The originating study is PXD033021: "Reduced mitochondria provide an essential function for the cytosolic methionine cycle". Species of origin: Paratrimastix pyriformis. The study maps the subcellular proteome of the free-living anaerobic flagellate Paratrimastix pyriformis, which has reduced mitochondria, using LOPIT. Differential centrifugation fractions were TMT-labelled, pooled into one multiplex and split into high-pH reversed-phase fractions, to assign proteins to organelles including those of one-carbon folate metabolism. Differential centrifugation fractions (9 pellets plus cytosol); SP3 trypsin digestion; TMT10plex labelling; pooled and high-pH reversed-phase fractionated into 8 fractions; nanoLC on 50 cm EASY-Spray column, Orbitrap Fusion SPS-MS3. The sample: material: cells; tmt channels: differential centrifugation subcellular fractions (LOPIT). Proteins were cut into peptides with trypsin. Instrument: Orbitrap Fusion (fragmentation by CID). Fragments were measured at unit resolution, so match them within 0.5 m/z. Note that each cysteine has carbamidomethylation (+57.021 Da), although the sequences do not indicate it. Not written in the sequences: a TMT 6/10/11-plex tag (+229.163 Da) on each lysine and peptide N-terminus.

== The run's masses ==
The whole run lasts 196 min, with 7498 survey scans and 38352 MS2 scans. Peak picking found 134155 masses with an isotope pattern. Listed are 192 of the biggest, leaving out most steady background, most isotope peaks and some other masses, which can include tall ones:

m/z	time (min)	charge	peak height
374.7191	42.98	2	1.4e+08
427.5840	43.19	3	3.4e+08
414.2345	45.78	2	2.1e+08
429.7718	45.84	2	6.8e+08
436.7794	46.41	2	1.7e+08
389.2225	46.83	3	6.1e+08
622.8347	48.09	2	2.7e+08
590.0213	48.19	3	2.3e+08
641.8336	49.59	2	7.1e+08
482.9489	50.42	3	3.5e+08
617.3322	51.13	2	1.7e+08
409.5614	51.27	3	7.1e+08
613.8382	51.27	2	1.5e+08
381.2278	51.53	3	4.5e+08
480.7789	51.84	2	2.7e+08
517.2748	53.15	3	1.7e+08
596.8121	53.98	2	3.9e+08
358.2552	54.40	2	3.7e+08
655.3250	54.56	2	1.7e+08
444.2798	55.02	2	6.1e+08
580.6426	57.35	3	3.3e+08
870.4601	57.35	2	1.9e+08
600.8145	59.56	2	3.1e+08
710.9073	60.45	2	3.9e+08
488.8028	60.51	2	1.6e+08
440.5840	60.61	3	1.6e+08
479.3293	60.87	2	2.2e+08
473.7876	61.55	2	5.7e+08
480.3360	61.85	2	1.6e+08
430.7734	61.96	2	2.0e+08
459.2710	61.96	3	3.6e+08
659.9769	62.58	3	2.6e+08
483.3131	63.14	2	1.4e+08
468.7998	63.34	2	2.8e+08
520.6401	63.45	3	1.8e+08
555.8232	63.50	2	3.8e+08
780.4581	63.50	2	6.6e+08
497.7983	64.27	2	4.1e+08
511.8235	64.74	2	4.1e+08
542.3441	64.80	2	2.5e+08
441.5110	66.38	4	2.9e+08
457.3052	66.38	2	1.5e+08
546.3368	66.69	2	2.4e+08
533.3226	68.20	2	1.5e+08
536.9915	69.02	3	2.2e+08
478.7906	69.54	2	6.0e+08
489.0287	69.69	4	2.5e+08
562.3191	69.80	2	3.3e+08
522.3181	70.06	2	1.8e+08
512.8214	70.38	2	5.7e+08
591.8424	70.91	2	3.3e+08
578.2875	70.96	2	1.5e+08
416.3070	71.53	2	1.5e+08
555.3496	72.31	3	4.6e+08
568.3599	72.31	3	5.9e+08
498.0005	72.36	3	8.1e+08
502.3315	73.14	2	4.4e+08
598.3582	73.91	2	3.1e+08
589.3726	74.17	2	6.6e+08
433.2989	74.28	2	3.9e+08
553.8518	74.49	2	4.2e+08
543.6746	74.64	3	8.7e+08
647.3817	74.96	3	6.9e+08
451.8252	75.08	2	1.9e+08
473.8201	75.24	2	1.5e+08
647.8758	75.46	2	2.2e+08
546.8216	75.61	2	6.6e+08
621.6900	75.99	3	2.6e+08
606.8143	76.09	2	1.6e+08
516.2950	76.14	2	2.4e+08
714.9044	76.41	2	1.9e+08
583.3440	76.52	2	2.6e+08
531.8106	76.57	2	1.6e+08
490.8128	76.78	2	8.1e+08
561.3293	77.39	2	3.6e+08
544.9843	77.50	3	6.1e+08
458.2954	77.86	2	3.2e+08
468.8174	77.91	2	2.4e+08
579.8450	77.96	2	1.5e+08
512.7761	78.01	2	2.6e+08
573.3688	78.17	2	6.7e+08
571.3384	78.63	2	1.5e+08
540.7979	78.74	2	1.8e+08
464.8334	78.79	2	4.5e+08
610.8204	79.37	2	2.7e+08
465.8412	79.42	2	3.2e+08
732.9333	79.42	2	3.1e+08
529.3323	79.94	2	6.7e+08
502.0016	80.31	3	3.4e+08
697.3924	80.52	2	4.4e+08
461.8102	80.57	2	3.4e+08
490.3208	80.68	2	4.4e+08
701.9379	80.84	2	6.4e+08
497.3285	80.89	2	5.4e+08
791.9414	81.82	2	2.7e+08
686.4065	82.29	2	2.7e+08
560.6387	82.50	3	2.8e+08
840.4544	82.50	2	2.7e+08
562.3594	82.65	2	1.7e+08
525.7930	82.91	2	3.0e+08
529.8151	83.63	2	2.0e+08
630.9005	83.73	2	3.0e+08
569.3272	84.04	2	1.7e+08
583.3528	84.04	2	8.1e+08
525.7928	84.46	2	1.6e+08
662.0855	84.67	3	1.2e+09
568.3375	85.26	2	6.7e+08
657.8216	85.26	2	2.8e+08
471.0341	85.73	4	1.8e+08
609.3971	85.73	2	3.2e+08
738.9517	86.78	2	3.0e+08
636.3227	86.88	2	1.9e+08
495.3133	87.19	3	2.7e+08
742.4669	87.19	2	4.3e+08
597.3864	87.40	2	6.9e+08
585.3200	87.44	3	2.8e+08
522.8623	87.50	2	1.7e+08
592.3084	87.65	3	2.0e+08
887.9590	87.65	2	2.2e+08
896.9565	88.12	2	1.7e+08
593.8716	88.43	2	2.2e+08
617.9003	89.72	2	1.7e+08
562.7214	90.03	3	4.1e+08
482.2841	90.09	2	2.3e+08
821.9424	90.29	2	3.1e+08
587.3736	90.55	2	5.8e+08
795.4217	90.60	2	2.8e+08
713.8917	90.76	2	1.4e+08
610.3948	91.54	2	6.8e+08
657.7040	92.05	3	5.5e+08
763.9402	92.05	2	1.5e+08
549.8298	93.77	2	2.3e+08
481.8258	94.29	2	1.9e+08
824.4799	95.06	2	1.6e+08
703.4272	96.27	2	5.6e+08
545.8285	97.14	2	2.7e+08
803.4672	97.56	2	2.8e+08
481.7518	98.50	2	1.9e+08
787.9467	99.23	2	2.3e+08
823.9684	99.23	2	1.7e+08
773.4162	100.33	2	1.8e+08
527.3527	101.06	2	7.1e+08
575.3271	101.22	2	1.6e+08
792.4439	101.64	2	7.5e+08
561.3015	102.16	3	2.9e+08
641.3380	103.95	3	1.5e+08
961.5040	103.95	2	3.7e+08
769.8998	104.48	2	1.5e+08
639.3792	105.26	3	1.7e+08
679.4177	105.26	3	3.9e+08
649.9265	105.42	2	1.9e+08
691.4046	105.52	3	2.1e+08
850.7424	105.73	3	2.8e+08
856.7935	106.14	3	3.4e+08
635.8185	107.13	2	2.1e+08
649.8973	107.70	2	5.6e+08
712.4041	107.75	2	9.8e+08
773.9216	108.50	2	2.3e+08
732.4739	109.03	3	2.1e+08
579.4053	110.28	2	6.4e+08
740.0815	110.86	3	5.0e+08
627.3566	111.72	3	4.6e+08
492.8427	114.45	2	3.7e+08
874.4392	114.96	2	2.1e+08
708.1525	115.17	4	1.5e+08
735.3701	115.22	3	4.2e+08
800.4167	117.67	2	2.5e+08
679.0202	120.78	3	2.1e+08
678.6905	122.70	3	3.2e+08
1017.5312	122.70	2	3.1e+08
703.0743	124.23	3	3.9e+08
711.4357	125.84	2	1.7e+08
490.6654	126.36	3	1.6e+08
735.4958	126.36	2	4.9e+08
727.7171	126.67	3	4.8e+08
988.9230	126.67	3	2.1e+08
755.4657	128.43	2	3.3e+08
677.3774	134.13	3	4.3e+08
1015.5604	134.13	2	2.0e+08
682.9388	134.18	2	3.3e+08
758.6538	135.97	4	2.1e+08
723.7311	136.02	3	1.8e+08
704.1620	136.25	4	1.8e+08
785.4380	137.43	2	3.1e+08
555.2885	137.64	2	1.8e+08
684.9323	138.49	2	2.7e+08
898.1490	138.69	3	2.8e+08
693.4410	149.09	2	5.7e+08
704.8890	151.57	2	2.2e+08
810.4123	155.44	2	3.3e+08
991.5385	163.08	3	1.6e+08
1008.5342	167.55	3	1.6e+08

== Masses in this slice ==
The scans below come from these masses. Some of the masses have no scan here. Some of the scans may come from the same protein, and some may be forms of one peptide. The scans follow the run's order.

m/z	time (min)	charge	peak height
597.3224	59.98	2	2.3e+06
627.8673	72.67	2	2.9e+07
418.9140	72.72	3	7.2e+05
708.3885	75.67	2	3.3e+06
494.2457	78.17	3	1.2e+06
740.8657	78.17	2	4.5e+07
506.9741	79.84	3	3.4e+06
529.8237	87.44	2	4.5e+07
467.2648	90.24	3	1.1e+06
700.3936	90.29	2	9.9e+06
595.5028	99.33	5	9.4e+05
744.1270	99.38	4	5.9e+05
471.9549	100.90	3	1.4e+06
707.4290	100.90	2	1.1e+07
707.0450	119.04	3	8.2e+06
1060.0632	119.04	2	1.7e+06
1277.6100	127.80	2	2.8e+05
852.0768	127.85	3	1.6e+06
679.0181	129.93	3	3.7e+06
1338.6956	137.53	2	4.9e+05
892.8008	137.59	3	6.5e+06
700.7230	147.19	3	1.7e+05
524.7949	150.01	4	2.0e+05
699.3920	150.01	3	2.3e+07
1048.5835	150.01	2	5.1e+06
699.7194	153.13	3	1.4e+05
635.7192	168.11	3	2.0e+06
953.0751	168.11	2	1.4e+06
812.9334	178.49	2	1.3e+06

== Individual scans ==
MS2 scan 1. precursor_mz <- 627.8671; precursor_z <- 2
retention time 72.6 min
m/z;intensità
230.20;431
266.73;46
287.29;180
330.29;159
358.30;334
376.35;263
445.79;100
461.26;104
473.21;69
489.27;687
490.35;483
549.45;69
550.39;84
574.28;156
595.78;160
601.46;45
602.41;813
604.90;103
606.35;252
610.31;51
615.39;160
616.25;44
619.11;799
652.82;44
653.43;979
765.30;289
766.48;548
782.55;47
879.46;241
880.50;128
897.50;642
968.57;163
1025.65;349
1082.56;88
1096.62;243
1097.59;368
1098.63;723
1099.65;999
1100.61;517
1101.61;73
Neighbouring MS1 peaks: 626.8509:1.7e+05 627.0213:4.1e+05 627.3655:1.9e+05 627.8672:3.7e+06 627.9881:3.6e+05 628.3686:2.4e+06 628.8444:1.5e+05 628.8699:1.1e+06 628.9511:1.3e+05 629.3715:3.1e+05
Matches:
#1 GAMIYNK [firm, 99%]
Marked peaks: 287.29 [b1], 330.29 [a2], 358.30 [b2], 376.35 [y1], 461.26 [a3], 473.21 [y2-NH3], 489.27 [b3], 490.35 [y2], 602.41 [b4], 619.11 [precursor-H2O++], 653.43 [y3], 765.30 [b5], 766.48 [y4], 879.46 [b6], 897.50 [y5], 968.57 [y6]

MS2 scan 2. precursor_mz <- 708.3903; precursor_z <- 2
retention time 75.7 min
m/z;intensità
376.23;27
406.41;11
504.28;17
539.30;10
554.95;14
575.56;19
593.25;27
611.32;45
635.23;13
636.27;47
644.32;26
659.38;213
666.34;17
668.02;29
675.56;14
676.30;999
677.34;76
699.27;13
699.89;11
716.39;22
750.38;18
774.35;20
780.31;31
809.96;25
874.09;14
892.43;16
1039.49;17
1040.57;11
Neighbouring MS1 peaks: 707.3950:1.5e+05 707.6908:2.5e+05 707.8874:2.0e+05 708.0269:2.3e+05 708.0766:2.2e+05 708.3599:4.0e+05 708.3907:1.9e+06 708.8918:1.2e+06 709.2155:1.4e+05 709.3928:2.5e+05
Matches:
#1 M[Oxidation]FAANPYK [good, 90%]
Marked peaks: 376.23 [y1], 539.30 [y2], 636.27 [y3], 780.31 [b5]

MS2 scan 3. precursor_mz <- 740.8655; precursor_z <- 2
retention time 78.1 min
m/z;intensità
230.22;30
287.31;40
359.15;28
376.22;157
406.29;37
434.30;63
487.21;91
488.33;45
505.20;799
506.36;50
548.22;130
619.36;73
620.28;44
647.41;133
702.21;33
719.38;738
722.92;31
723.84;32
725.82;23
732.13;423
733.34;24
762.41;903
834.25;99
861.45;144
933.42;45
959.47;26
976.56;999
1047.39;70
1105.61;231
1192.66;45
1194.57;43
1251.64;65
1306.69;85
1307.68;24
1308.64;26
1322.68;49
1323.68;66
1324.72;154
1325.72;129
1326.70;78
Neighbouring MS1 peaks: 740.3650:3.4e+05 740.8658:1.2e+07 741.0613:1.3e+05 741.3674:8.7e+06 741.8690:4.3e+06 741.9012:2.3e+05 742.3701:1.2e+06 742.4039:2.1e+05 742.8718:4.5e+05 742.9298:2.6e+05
Matches:
#1 GFNVDVDESNR [firm, 99%]
Marked peaks: 287.31 [b1], 359.15 [y3-NH3], 376.22 [y3], 406.29 [a2], 434.30 [b2], 487.21 [y4-H2O], 505.20 [y4], 506.36 [y4 isotope], 548.22 [b3], 619.36 [a4], 647.41 [b4], 719.38 [y6], 732.13 [precursor-H2O++], 762.41 [b5], 834.25 [y7], 861.45 [b6], 933.42 [y8], 959.47 [b7-NH3], 976.56 [b7], 1047.39 [y9], 1105.61 [b8], 1192.66 [b9], 1194.57 [y10], 1306.69 [b10], 1307.68 [b10 isotope]

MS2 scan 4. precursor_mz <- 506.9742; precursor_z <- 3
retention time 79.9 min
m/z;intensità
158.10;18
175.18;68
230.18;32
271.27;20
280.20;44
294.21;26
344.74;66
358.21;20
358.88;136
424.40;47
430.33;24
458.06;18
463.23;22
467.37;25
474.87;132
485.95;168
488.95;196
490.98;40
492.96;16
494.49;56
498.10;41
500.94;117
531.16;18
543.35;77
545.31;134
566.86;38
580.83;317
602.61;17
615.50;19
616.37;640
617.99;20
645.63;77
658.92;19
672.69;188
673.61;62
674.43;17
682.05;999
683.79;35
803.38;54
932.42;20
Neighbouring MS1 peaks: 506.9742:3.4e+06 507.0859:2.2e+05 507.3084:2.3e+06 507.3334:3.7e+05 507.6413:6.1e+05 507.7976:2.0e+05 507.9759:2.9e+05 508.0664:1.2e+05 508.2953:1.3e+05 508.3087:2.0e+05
Matches:
#1 KEMELAALR [firm, 99%]
Marked peaks: 175.18 [y1], 271.27 [y2-NH3], 294.21 [b1++], 358.88 [b2++], 424.40 [b3++], 430.33 [y4], 488.95 [b4++], 500.94 [precursor-H2O+++], 543.35 [y5], 545.31 [b5++], 580.83 [b6++], 616.37 [b7++], 672.69 [b8++ or y6], 803.38 [y7], 932.42 [y8]

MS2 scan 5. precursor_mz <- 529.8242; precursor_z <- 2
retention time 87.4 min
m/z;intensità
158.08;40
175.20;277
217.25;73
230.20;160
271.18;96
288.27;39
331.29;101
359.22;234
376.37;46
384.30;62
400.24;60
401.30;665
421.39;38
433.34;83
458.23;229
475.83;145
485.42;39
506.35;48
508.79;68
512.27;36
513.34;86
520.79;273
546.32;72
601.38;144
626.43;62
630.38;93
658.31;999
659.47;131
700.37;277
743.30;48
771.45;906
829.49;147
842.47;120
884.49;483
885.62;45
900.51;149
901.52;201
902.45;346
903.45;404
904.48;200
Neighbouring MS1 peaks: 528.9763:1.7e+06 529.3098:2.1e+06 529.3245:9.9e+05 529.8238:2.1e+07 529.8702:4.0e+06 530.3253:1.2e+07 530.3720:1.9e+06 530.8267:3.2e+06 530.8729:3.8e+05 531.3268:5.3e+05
Matches:
#1 EVAELLR [good, 95%]
Marked peaks: 158.08 [y1-NH3], 175.20 [y1], 271.18 [y2-NH3], 288.27 [y2], 331.29 [a1], 359.22 [b1], 384.30 [y3-NH3], 401.30 [y3], 458.23 [b2], 513.34 [y4-NH3], 520.79 [precursor-H2O++], 601.38 [y5], 630.38 [a4], 658.31 [b4], 659.47 [b4 isotope], 700.37 [y6], 771.45 [b5], 884.49 [b6], 885.62 [b6 isotope]

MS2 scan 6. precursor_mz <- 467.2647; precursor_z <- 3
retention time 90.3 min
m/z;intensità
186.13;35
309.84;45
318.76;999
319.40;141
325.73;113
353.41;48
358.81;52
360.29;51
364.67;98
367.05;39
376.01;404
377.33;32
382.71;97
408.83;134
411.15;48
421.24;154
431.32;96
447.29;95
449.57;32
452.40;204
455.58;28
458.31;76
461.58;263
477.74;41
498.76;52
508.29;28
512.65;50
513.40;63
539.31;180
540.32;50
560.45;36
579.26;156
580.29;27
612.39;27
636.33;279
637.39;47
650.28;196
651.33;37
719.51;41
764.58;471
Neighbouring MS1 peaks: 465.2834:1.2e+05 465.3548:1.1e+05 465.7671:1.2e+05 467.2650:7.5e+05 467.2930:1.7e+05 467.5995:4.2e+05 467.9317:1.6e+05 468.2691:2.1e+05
Matches:
#1 MFAANPYK [firm, 99%]
Marked peaks: 318.76 [y3++], 325.73 [b4++], 376.01 [y4++], 382.71 [b5++], 411.15 [y5++], 431.32 [b6++], 461.58 [precursor-H2O+++], 508.29 [b2], 539.31 [y2], 540.32 [y2 isotope], 579.26 [b3], 580.29 [b3 isotope], 636.33 [y3], 637.39 [y3 isotope], 650.28 [b4], 651.33 [b4 isotope]

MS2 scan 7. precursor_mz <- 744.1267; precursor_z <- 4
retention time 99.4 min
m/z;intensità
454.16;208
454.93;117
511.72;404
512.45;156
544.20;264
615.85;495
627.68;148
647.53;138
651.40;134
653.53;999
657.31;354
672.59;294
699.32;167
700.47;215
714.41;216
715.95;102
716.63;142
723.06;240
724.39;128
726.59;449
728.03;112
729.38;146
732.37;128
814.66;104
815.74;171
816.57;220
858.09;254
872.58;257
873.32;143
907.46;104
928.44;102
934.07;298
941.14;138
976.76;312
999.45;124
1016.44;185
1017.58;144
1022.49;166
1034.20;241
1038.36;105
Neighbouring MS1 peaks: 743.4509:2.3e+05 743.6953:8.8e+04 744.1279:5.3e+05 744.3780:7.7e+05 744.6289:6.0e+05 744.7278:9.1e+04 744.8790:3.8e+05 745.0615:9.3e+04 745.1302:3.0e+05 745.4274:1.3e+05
Matches:
#1 RFMQDDAHIFVRPDQVEQEIDR [firm, 99%]
Marked peaks: 511.72 [b6++], 615.85 [b8++], 653.53 [b14+++], 672.59 [b9++], 872.58 [y14++], 873.32 [b12++], 907.46 [b5], 941.14 [y15++], 976.76 [y16++], 999.45 [y8-NH3], 1016.44 [y8], 1017.58 [y8 isotope], 1022.49 [b6], 1034.20 [y17++]

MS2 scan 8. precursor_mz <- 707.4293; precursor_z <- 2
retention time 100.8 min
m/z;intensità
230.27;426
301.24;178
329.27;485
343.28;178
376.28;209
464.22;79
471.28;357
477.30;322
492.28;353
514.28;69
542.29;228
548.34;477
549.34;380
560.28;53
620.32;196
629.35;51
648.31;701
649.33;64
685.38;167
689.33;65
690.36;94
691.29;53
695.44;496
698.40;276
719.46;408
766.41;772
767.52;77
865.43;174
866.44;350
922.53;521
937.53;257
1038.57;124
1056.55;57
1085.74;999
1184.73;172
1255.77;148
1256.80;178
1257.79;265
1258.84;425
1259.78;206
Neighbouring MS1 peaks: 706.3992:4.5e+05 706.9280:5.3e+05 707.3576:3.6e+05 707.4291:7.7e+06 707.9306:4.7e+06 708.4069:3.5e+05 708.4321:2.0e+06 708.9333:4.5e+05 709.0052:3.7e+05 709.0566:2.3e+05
Matches:
#1 VYGVAFATK [firm, 99%]
Marked peaks: 301.24 [a1], 329.27 [b1], 376.28 [y1], 464.22 [a2], 477.30 [y2], 492.28 [b2], 548.34 [y3], 620.32 [a4], 648.31 [b4], 649.33 [b4 isotope], 695.44 [y4], 698.40 [precursor-H2O++], 719.46 [b5], 766.41 [y5], 767.52 [y5 isotope], 865.43 [y6], 866.44 [b6], 922.53 [y7], 937.53 [b7], 1038.57 [b8], 1085.74 [y8]

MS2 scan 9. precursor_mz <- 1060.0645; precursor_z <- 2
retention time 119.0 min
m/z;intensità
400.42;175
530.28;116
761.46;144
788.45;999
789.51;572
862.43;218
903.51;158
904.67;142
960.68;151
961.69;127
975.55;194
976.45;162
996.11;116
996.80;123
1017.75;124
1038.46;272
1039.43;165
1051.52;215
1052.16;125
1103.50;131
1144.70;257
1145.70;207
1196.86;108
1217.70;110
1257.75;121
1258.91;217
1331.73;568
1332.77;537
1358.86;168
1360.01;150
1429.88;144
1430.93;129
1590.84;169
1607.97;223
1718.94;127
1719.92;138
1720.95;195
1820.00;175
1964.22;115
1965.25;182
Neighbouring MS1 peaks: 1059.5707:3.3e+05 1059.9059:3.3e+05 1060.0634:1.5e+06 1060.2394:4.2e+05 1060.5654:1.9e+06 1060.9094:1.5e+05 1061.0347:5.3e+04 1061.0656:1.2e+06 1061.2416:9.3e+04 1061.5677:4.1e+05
Matches:
#1 ATQCATIQLDFQLPQR [firm, 99%]
Marked peaks: 400.42 [y3], 530.28 [b3], 761.46 [b5], 788.45 [y6], 789.51 [y6 isotope], 862.43 [b6], 903.51 [y7], 975.55 [b7], 1103.50 [b8], 1144.70 [y9], 1145.70 [y9 isotope], 1257.75 [y10], 1331.73 [b10], 1332.77 [b10 isotope], 1358.86 [y11], 1360.01 [y11 isotope], 1429.88 [y12], 1430.93 [y12 isotope]

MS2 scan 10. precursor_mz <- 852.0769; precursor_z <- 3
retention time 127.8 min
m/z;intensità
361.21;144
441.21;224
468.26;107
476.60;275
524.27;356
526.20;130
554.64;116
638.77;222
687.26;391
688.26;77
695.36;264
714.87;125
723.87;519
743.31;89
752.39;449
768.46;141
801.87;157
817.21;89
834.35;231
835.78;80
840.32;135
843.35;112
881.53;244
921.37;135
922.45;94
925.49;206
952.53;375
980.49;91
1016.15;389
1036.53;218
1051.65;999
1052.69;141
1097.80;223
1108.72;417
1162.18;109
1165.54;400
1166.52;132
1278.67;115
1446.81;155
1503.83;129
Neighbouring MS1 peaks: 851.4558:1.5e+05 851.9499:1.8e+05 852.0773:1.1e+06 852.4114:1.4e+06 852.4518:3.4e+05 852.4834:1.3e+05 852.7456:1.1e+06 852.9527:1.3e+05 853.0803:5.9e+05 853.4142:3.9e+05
Matches:
#1 YNM[Oxidation]NLAVGPALEDSFYYEGR [firm, 99%]
Marked peaks: 361.21 [y3], 524.27 [y4], 638.77 [b10++], 687.26 [y5], 688.26 [y5 isotope], 695.36 [b11++], 714.87 [y12-H2O++], 723.87 [y12++], 752.39 [y13++], 768.46 [b4], 801.87 [y14++], 834.35 [y6], 881.53 [b5], 921.37 [y7], 922.45 [y7 isotope], 925.49 [b15-H2O++], 952.53 [b6], 1016.15 [b16++], 1036.53 [y8], 1051.65 [b7], 1052.69 [b7 isotope], 1097.80 [b17++], 1108.72 [b8], 1162.18 [b18++], 1165.54 [y9], 1166.52 [y9 isotope], 1278.67 [y10], 1446.81 [y12], 1503.83 [y13]

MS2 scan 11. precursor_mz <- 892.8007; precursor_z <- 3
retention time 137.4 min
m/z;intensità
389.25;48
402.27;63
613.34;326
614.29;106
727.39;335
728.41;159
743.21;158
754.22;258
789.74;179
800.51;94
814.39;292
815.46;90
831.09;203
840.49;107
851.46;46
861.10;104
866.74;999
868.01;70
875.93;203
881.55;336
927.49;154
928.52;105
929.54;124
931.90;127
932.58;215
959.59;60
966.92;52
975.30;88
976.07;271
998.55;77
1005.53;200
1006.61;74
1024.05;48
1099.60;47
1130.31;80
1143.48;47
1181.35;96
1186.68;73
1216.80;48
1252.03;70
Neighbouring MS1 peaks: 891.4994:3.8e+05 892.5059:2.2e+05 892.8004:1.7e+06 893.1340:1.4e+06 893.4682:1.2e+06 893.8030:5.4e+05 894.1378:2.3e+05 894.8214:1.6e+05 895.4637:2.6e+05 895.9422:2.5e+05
Matches:
#1 EFPAETTPYQIATALSNPQAAAR [good, 90%]
Marked peaks: 402.27 [b5++], 613.34 [y6], 614.29 [y6 isotope], 727.39 [y7], 728.41 [y7 isotope], 754.22 [b11++], 789.74 [b12++], 814.39 [y8], 815.46 [y8 isotope], 831.09 [b13-H2O++], 866.74 [b14-H2O++], 875.93 [b14++], 927.49 [y9], 928.52 [y9 isotope], 931.90 [b15++], 975.30 [b16++], 998.55 [y10], 1005.53 [b7], 1006.61 [b7 isotope], 1099.60 [y11]

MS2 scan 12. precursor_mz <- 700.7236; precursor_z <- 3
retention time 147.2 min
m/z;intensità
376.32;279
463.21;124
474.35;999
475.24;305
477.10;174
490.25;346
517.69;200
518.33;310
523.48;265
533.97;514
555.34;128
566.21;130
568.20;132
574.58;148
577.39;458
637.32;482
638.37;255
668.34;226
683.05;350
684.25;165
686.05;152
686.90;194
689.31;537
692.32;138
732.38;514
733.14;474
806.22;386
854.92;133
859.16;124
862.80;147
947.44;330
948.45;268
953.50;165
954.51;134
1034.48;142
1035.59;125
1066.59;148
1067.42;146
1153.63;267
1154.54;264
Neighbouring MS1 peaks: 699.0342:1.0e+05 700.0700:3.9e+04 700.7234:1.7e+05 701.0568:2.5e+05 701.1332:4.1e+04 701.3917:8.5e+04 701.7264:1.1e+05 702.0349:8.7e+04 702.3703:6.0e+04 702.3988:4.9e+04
Matches:
#1 W[Trp->Kynurenin]GFTEVLSPNVFNK [fair, 80%]
Marked peaks: 376.32 [y1], 474.35 [y6++], 477.10 [b2], 490.25 [y2], 517.69 [y7++], 533.97 [b7++], 574.58 [y8++], 577.39 [b8++], 637.32 [y3], 638.37 [y3 isotope], 683.05 [b10++], 732.38 [b11++], 806.22 [b12++], 862.80 [b13++], 947.44 [y6], 953.50 [b6], 1034.48 [y7], 1066.59 [b7], 1153.63 [b8]

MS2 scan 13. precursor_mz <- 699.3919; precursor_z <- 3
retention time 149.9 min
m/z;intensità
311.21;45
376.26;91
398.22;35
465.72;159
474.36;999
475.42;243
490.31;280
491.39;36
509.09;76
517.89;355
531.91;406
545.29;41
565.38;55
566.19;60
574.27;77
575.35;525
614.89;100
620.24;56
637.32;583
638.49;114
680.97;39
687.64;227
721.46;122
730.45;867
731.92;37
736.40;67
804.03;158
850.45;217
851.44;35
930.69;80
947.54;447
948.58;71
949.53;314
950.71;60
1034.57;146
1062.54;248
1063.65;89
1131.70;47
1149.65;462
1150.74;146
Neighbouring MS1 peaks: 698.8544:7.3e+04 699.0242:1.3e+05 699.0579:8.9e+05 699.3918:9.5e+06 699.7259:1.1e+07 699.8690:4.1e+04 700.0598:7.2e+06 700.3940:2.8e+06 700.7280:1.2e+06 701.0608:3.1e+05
Matches:
#1 WGFTEVLSPNVFNK [firm, 99%]
Marked peaks: 376.26 [y1], 474.36 [y6++], 490.31 [y2], 491.39 [y2 isotope], 517.89 [y7++], 531.91 [b7++], 565.38 [y8-H2O++], 574.27 [y8++], 575.35 [b8++], 614.89 [b9-H2O++ or y9-H2O++], 620.24 [b3], 637.32 [y3], 638.49 [y3 isotope], 680.97 [b10++], 721.46 [b4 or b11-H2O++], 730.45 [b11++], 736.40 [y4], 804.03 [b12++], 850.45 [y5 or b5], 947.54 [y6], 948.58 [y6 isotope], 949.53 [b6], 950.71 [b6 isotope], 1034.57 [y7], 1062.54 [b7], 1063.65 [b7 isotope], 1149.65 [b8], 1150.74 [b8 isotope]

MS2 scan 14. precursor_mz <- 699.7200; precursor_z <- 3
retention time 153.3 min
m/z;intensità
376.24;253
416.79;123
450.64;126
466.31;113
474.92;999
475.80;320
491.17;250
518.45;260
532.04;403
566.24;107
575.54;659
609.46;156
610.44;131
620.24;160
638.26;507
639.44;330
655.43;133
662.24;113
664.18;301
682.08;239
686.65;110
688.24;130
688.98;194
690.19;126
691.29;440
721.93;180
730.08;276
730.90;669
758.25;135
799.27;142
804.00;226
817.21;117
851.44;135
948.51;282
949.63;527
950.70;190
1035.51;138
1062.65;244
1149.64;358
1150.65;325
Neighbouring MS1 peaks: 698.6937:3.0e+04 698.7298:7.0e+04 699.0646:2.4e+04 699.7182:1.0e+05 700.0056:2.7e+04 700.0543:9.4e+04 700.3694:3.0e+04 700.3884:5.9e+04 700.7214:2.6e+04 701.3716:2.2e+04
Compared with scan 13, this peptide measures about 0.98 Da heavier. Recurring here: that scan's b3, b6, b7, b7++, b8, b8++ and y1.
Matches:
#1 WGFTEVLSPNVFN[Deamidated]K [firm, 98%]
Marked peaks: 376.24 [y1], 474.92 [y6++], 491.17 [y2], 518.45 [y7++], 532.04 [b7++], 575.54 [b8++], 620.24 [b3], 638.26 [y3], 688.98 [y10++], 804.00 [b12++ or y12-H2O++], 851.44 [y5], 948.51 [y6], 949.63 [b6], 950.70 [b6 isotope], 1035.51 [y7], 1062.65 [b7], 1149.64 [b8], 1150.65 [b8 isotope]

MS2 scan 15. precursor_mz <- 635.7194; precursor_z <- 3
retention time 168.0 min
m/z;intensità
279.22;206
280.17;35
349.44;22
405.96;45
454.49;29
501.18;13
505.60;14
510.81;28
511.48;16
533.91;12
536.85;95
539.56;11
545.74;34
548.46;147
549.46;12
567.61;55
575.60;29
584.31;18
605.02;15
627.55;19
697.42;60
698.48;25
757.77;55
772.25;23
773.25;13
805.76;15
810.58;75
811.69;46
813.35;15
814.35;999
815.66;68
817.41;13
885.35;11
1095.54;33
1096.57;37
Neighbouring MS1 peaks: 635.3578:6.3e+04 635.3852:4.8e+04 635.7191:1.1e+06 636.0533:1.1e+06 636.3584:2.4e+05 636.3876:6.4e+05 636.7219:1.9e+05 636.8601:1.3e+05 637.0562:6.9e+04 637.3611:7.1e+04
Matches:
#1 QLILLPLLENHIPY [firm, 99%]
Marked peaks: 279.22 [y2], 510.81 [b7++], 548.46 [y9++], 567.61 [b8++], 697.42 [b4], 698.48 [b4 isotope], 757.77 [b11++], 772.25 [y6], 773.25 [y6 isotope], 810.58 [b5], 811.69 [b5 isotope], 814.35 [b12++], 885.35 [y7], 1095.54 [y9]

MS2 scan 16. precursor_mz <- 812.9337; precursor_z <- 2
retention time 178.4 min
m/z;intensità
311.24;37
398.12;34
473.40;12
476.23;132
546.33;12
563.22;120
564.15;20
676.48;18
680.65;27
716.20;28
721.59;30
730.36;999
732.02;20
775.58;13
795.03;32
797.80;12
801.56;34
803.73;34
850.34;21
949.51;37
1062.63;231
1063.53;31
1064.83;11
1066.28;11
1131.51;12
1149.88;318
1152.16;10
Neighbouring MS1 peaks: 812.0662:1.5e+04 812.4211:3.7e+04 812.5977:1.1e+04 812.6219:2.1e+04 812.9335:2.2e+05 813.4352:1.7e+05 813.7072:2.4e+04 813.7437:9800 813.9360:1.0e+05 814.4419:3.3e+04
Relative to scan 13, this peptide measures about 471.30 Da lighter. Recurring here: scan 13's b6, b7 and b8. Shifted by that mass: scan 13's y6 to 476.23 (y4 here), y7 to 563.22 (y5 here).
Matches:
#1 WGFTEVLSPNVF [firm, 99%]
Marked peaks: 476.23 [y4], 563.22 [y5], 564.15 [y5 isotope], 721.59 [b4], 850.34 [b5], 949.51 [b6], 1062.63 [b7], 1063.53 [b7 isotope], 1149.88 [b8]

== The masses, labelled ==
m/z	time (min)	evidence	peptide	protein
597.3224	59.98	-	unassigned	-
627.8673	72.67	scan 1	GAMIYNK	threonine--tRNA ligase (A0ABQ8UUP6)
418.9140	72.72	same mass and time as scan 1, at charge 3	GAMIYNK	threonine--tRNA ligase (A0ABQ8UUP6)
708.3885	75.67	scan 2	M[Oxidation]FAANPYK	threonine--tRNA ligase (A0ABQ8UUP6)
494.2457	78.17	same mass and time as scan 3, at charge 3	GFNVDVDESNR	threonine--tRNA ligase (A0ABQ8UUP6)
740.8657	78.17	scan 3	GFNVDVDESNR	threonine--tRNA ligase (A0ABQ8UUP6)
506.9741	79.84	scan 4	KEMELAALR	threonine--tRNA ligase (A0ABQ8UUP6)
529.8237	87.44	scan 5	EVAELLR	threonine--tRNA ligase (A0ABQ8UUP6)
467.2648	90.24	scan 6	MFAANPYK	threonine--tRNA ligase (A0ABQ8UUP6)
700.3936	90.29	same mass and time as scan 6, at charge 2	MFAANPYK	threonine--tRNA ligase (A0ABQ8UUP6)
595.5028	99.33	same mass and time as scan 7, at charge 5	RFMQDDAHIFVRPDQVEQEIDR	threonine--tRNA ligase (A0ABQ8UUP6)
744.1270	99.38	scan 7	RFMQDDAHIFVRPDQVEQEIDR	threonine--tRNA ligase (A0ABQ8UUP6)
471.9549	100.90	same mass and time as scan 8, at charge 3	VYGVAFATK	threonine--tRNA ligase (A0ABQ8UUP6)
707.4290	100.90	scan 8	VYGVAFATK	threonine--tRNA ligase (A0ABQ8UUP6)
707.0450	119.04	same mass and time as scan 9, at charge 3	ATQCATIQLDFQLPQR	threonine--tRNA ligase (A0ABQ8UUP6)
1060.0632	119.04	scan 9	ATQCATIQLDFQLPQR	threonine--tRNA ligase (A0ABQ8UUP6)
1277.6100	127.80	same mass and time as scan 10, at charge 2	YNM[Oxidation]NLAVGPALEDSFYYEGR	threonine--tRNA ligase (A0ABQ8UUP6)
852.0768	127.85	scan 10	YNM[Oxidation]NLAVGPALEDSFYYEGR	threonine--tRNA ligase (A0ABQ8UUP6)
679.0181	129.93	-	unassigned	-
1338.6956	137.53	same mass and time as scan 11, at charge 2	EFPAETTPYQIATALSNPQAAAR	threonine--tRNA ligase (A0ABQ8UUP6)
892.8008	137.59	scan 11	EFPAETTPYQIATALSNPQAAAR	threonine--tRNA ligase (A0ABQ8UUP6)
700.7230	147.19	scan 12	W[Trp->Kynurenin]GFTEVLSPNVFNK (uncertain)	threonine--tRNA ligase (A0ABQ8UUP6), if the peptide is right
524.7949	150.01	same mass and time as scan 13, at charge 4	WGFTEVLSPNVFNK	threonine--tRNA ligase (A0ABQ8UUP6)
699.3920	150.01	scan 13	WGFTEVLSPNVFNK	threonine--tRNA ligase (A0ABQ8UUP6)
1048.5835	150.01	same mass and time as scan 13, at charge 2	WGFTEVLSPNVFNK	threonine--tRNA ligase (A0ABQ8UUP6)
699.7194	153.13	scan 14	WGFTEVLSPNVFN[Deamidated]K	threonine--tRNA ligase (A0ABQ8UUP6)
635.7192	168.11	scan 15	QLILLPLLENHIPY	threonine--tRNA ligase (A0ABQ8UUP6)
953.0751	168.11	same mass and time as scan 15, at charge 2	QLILLPLLENHIPY	threonine--tRNA ligase (A0ABQ8UUP6)
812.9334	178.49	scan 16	WGFTEVLSPNVF	threonine--tRNA ligase (A0ABQ8UUP6)

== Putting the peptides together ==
- Scans 1, 2, 3, 4, 5, 6, 7, 8, 9, 10, 11, 13, 14, 15 and 16: 13 peptides of threonine--tRNA ligase (PAPYR_30, A0ABQ8UUP6). These scans cover residues 15-37, 94-113, 155-162, 224-232, 240-248, 276-282, 294-307, 384-405, 482-497, 619-632, 635-641 and 644-654 of its 717 residues. Scan 12 may belong here too.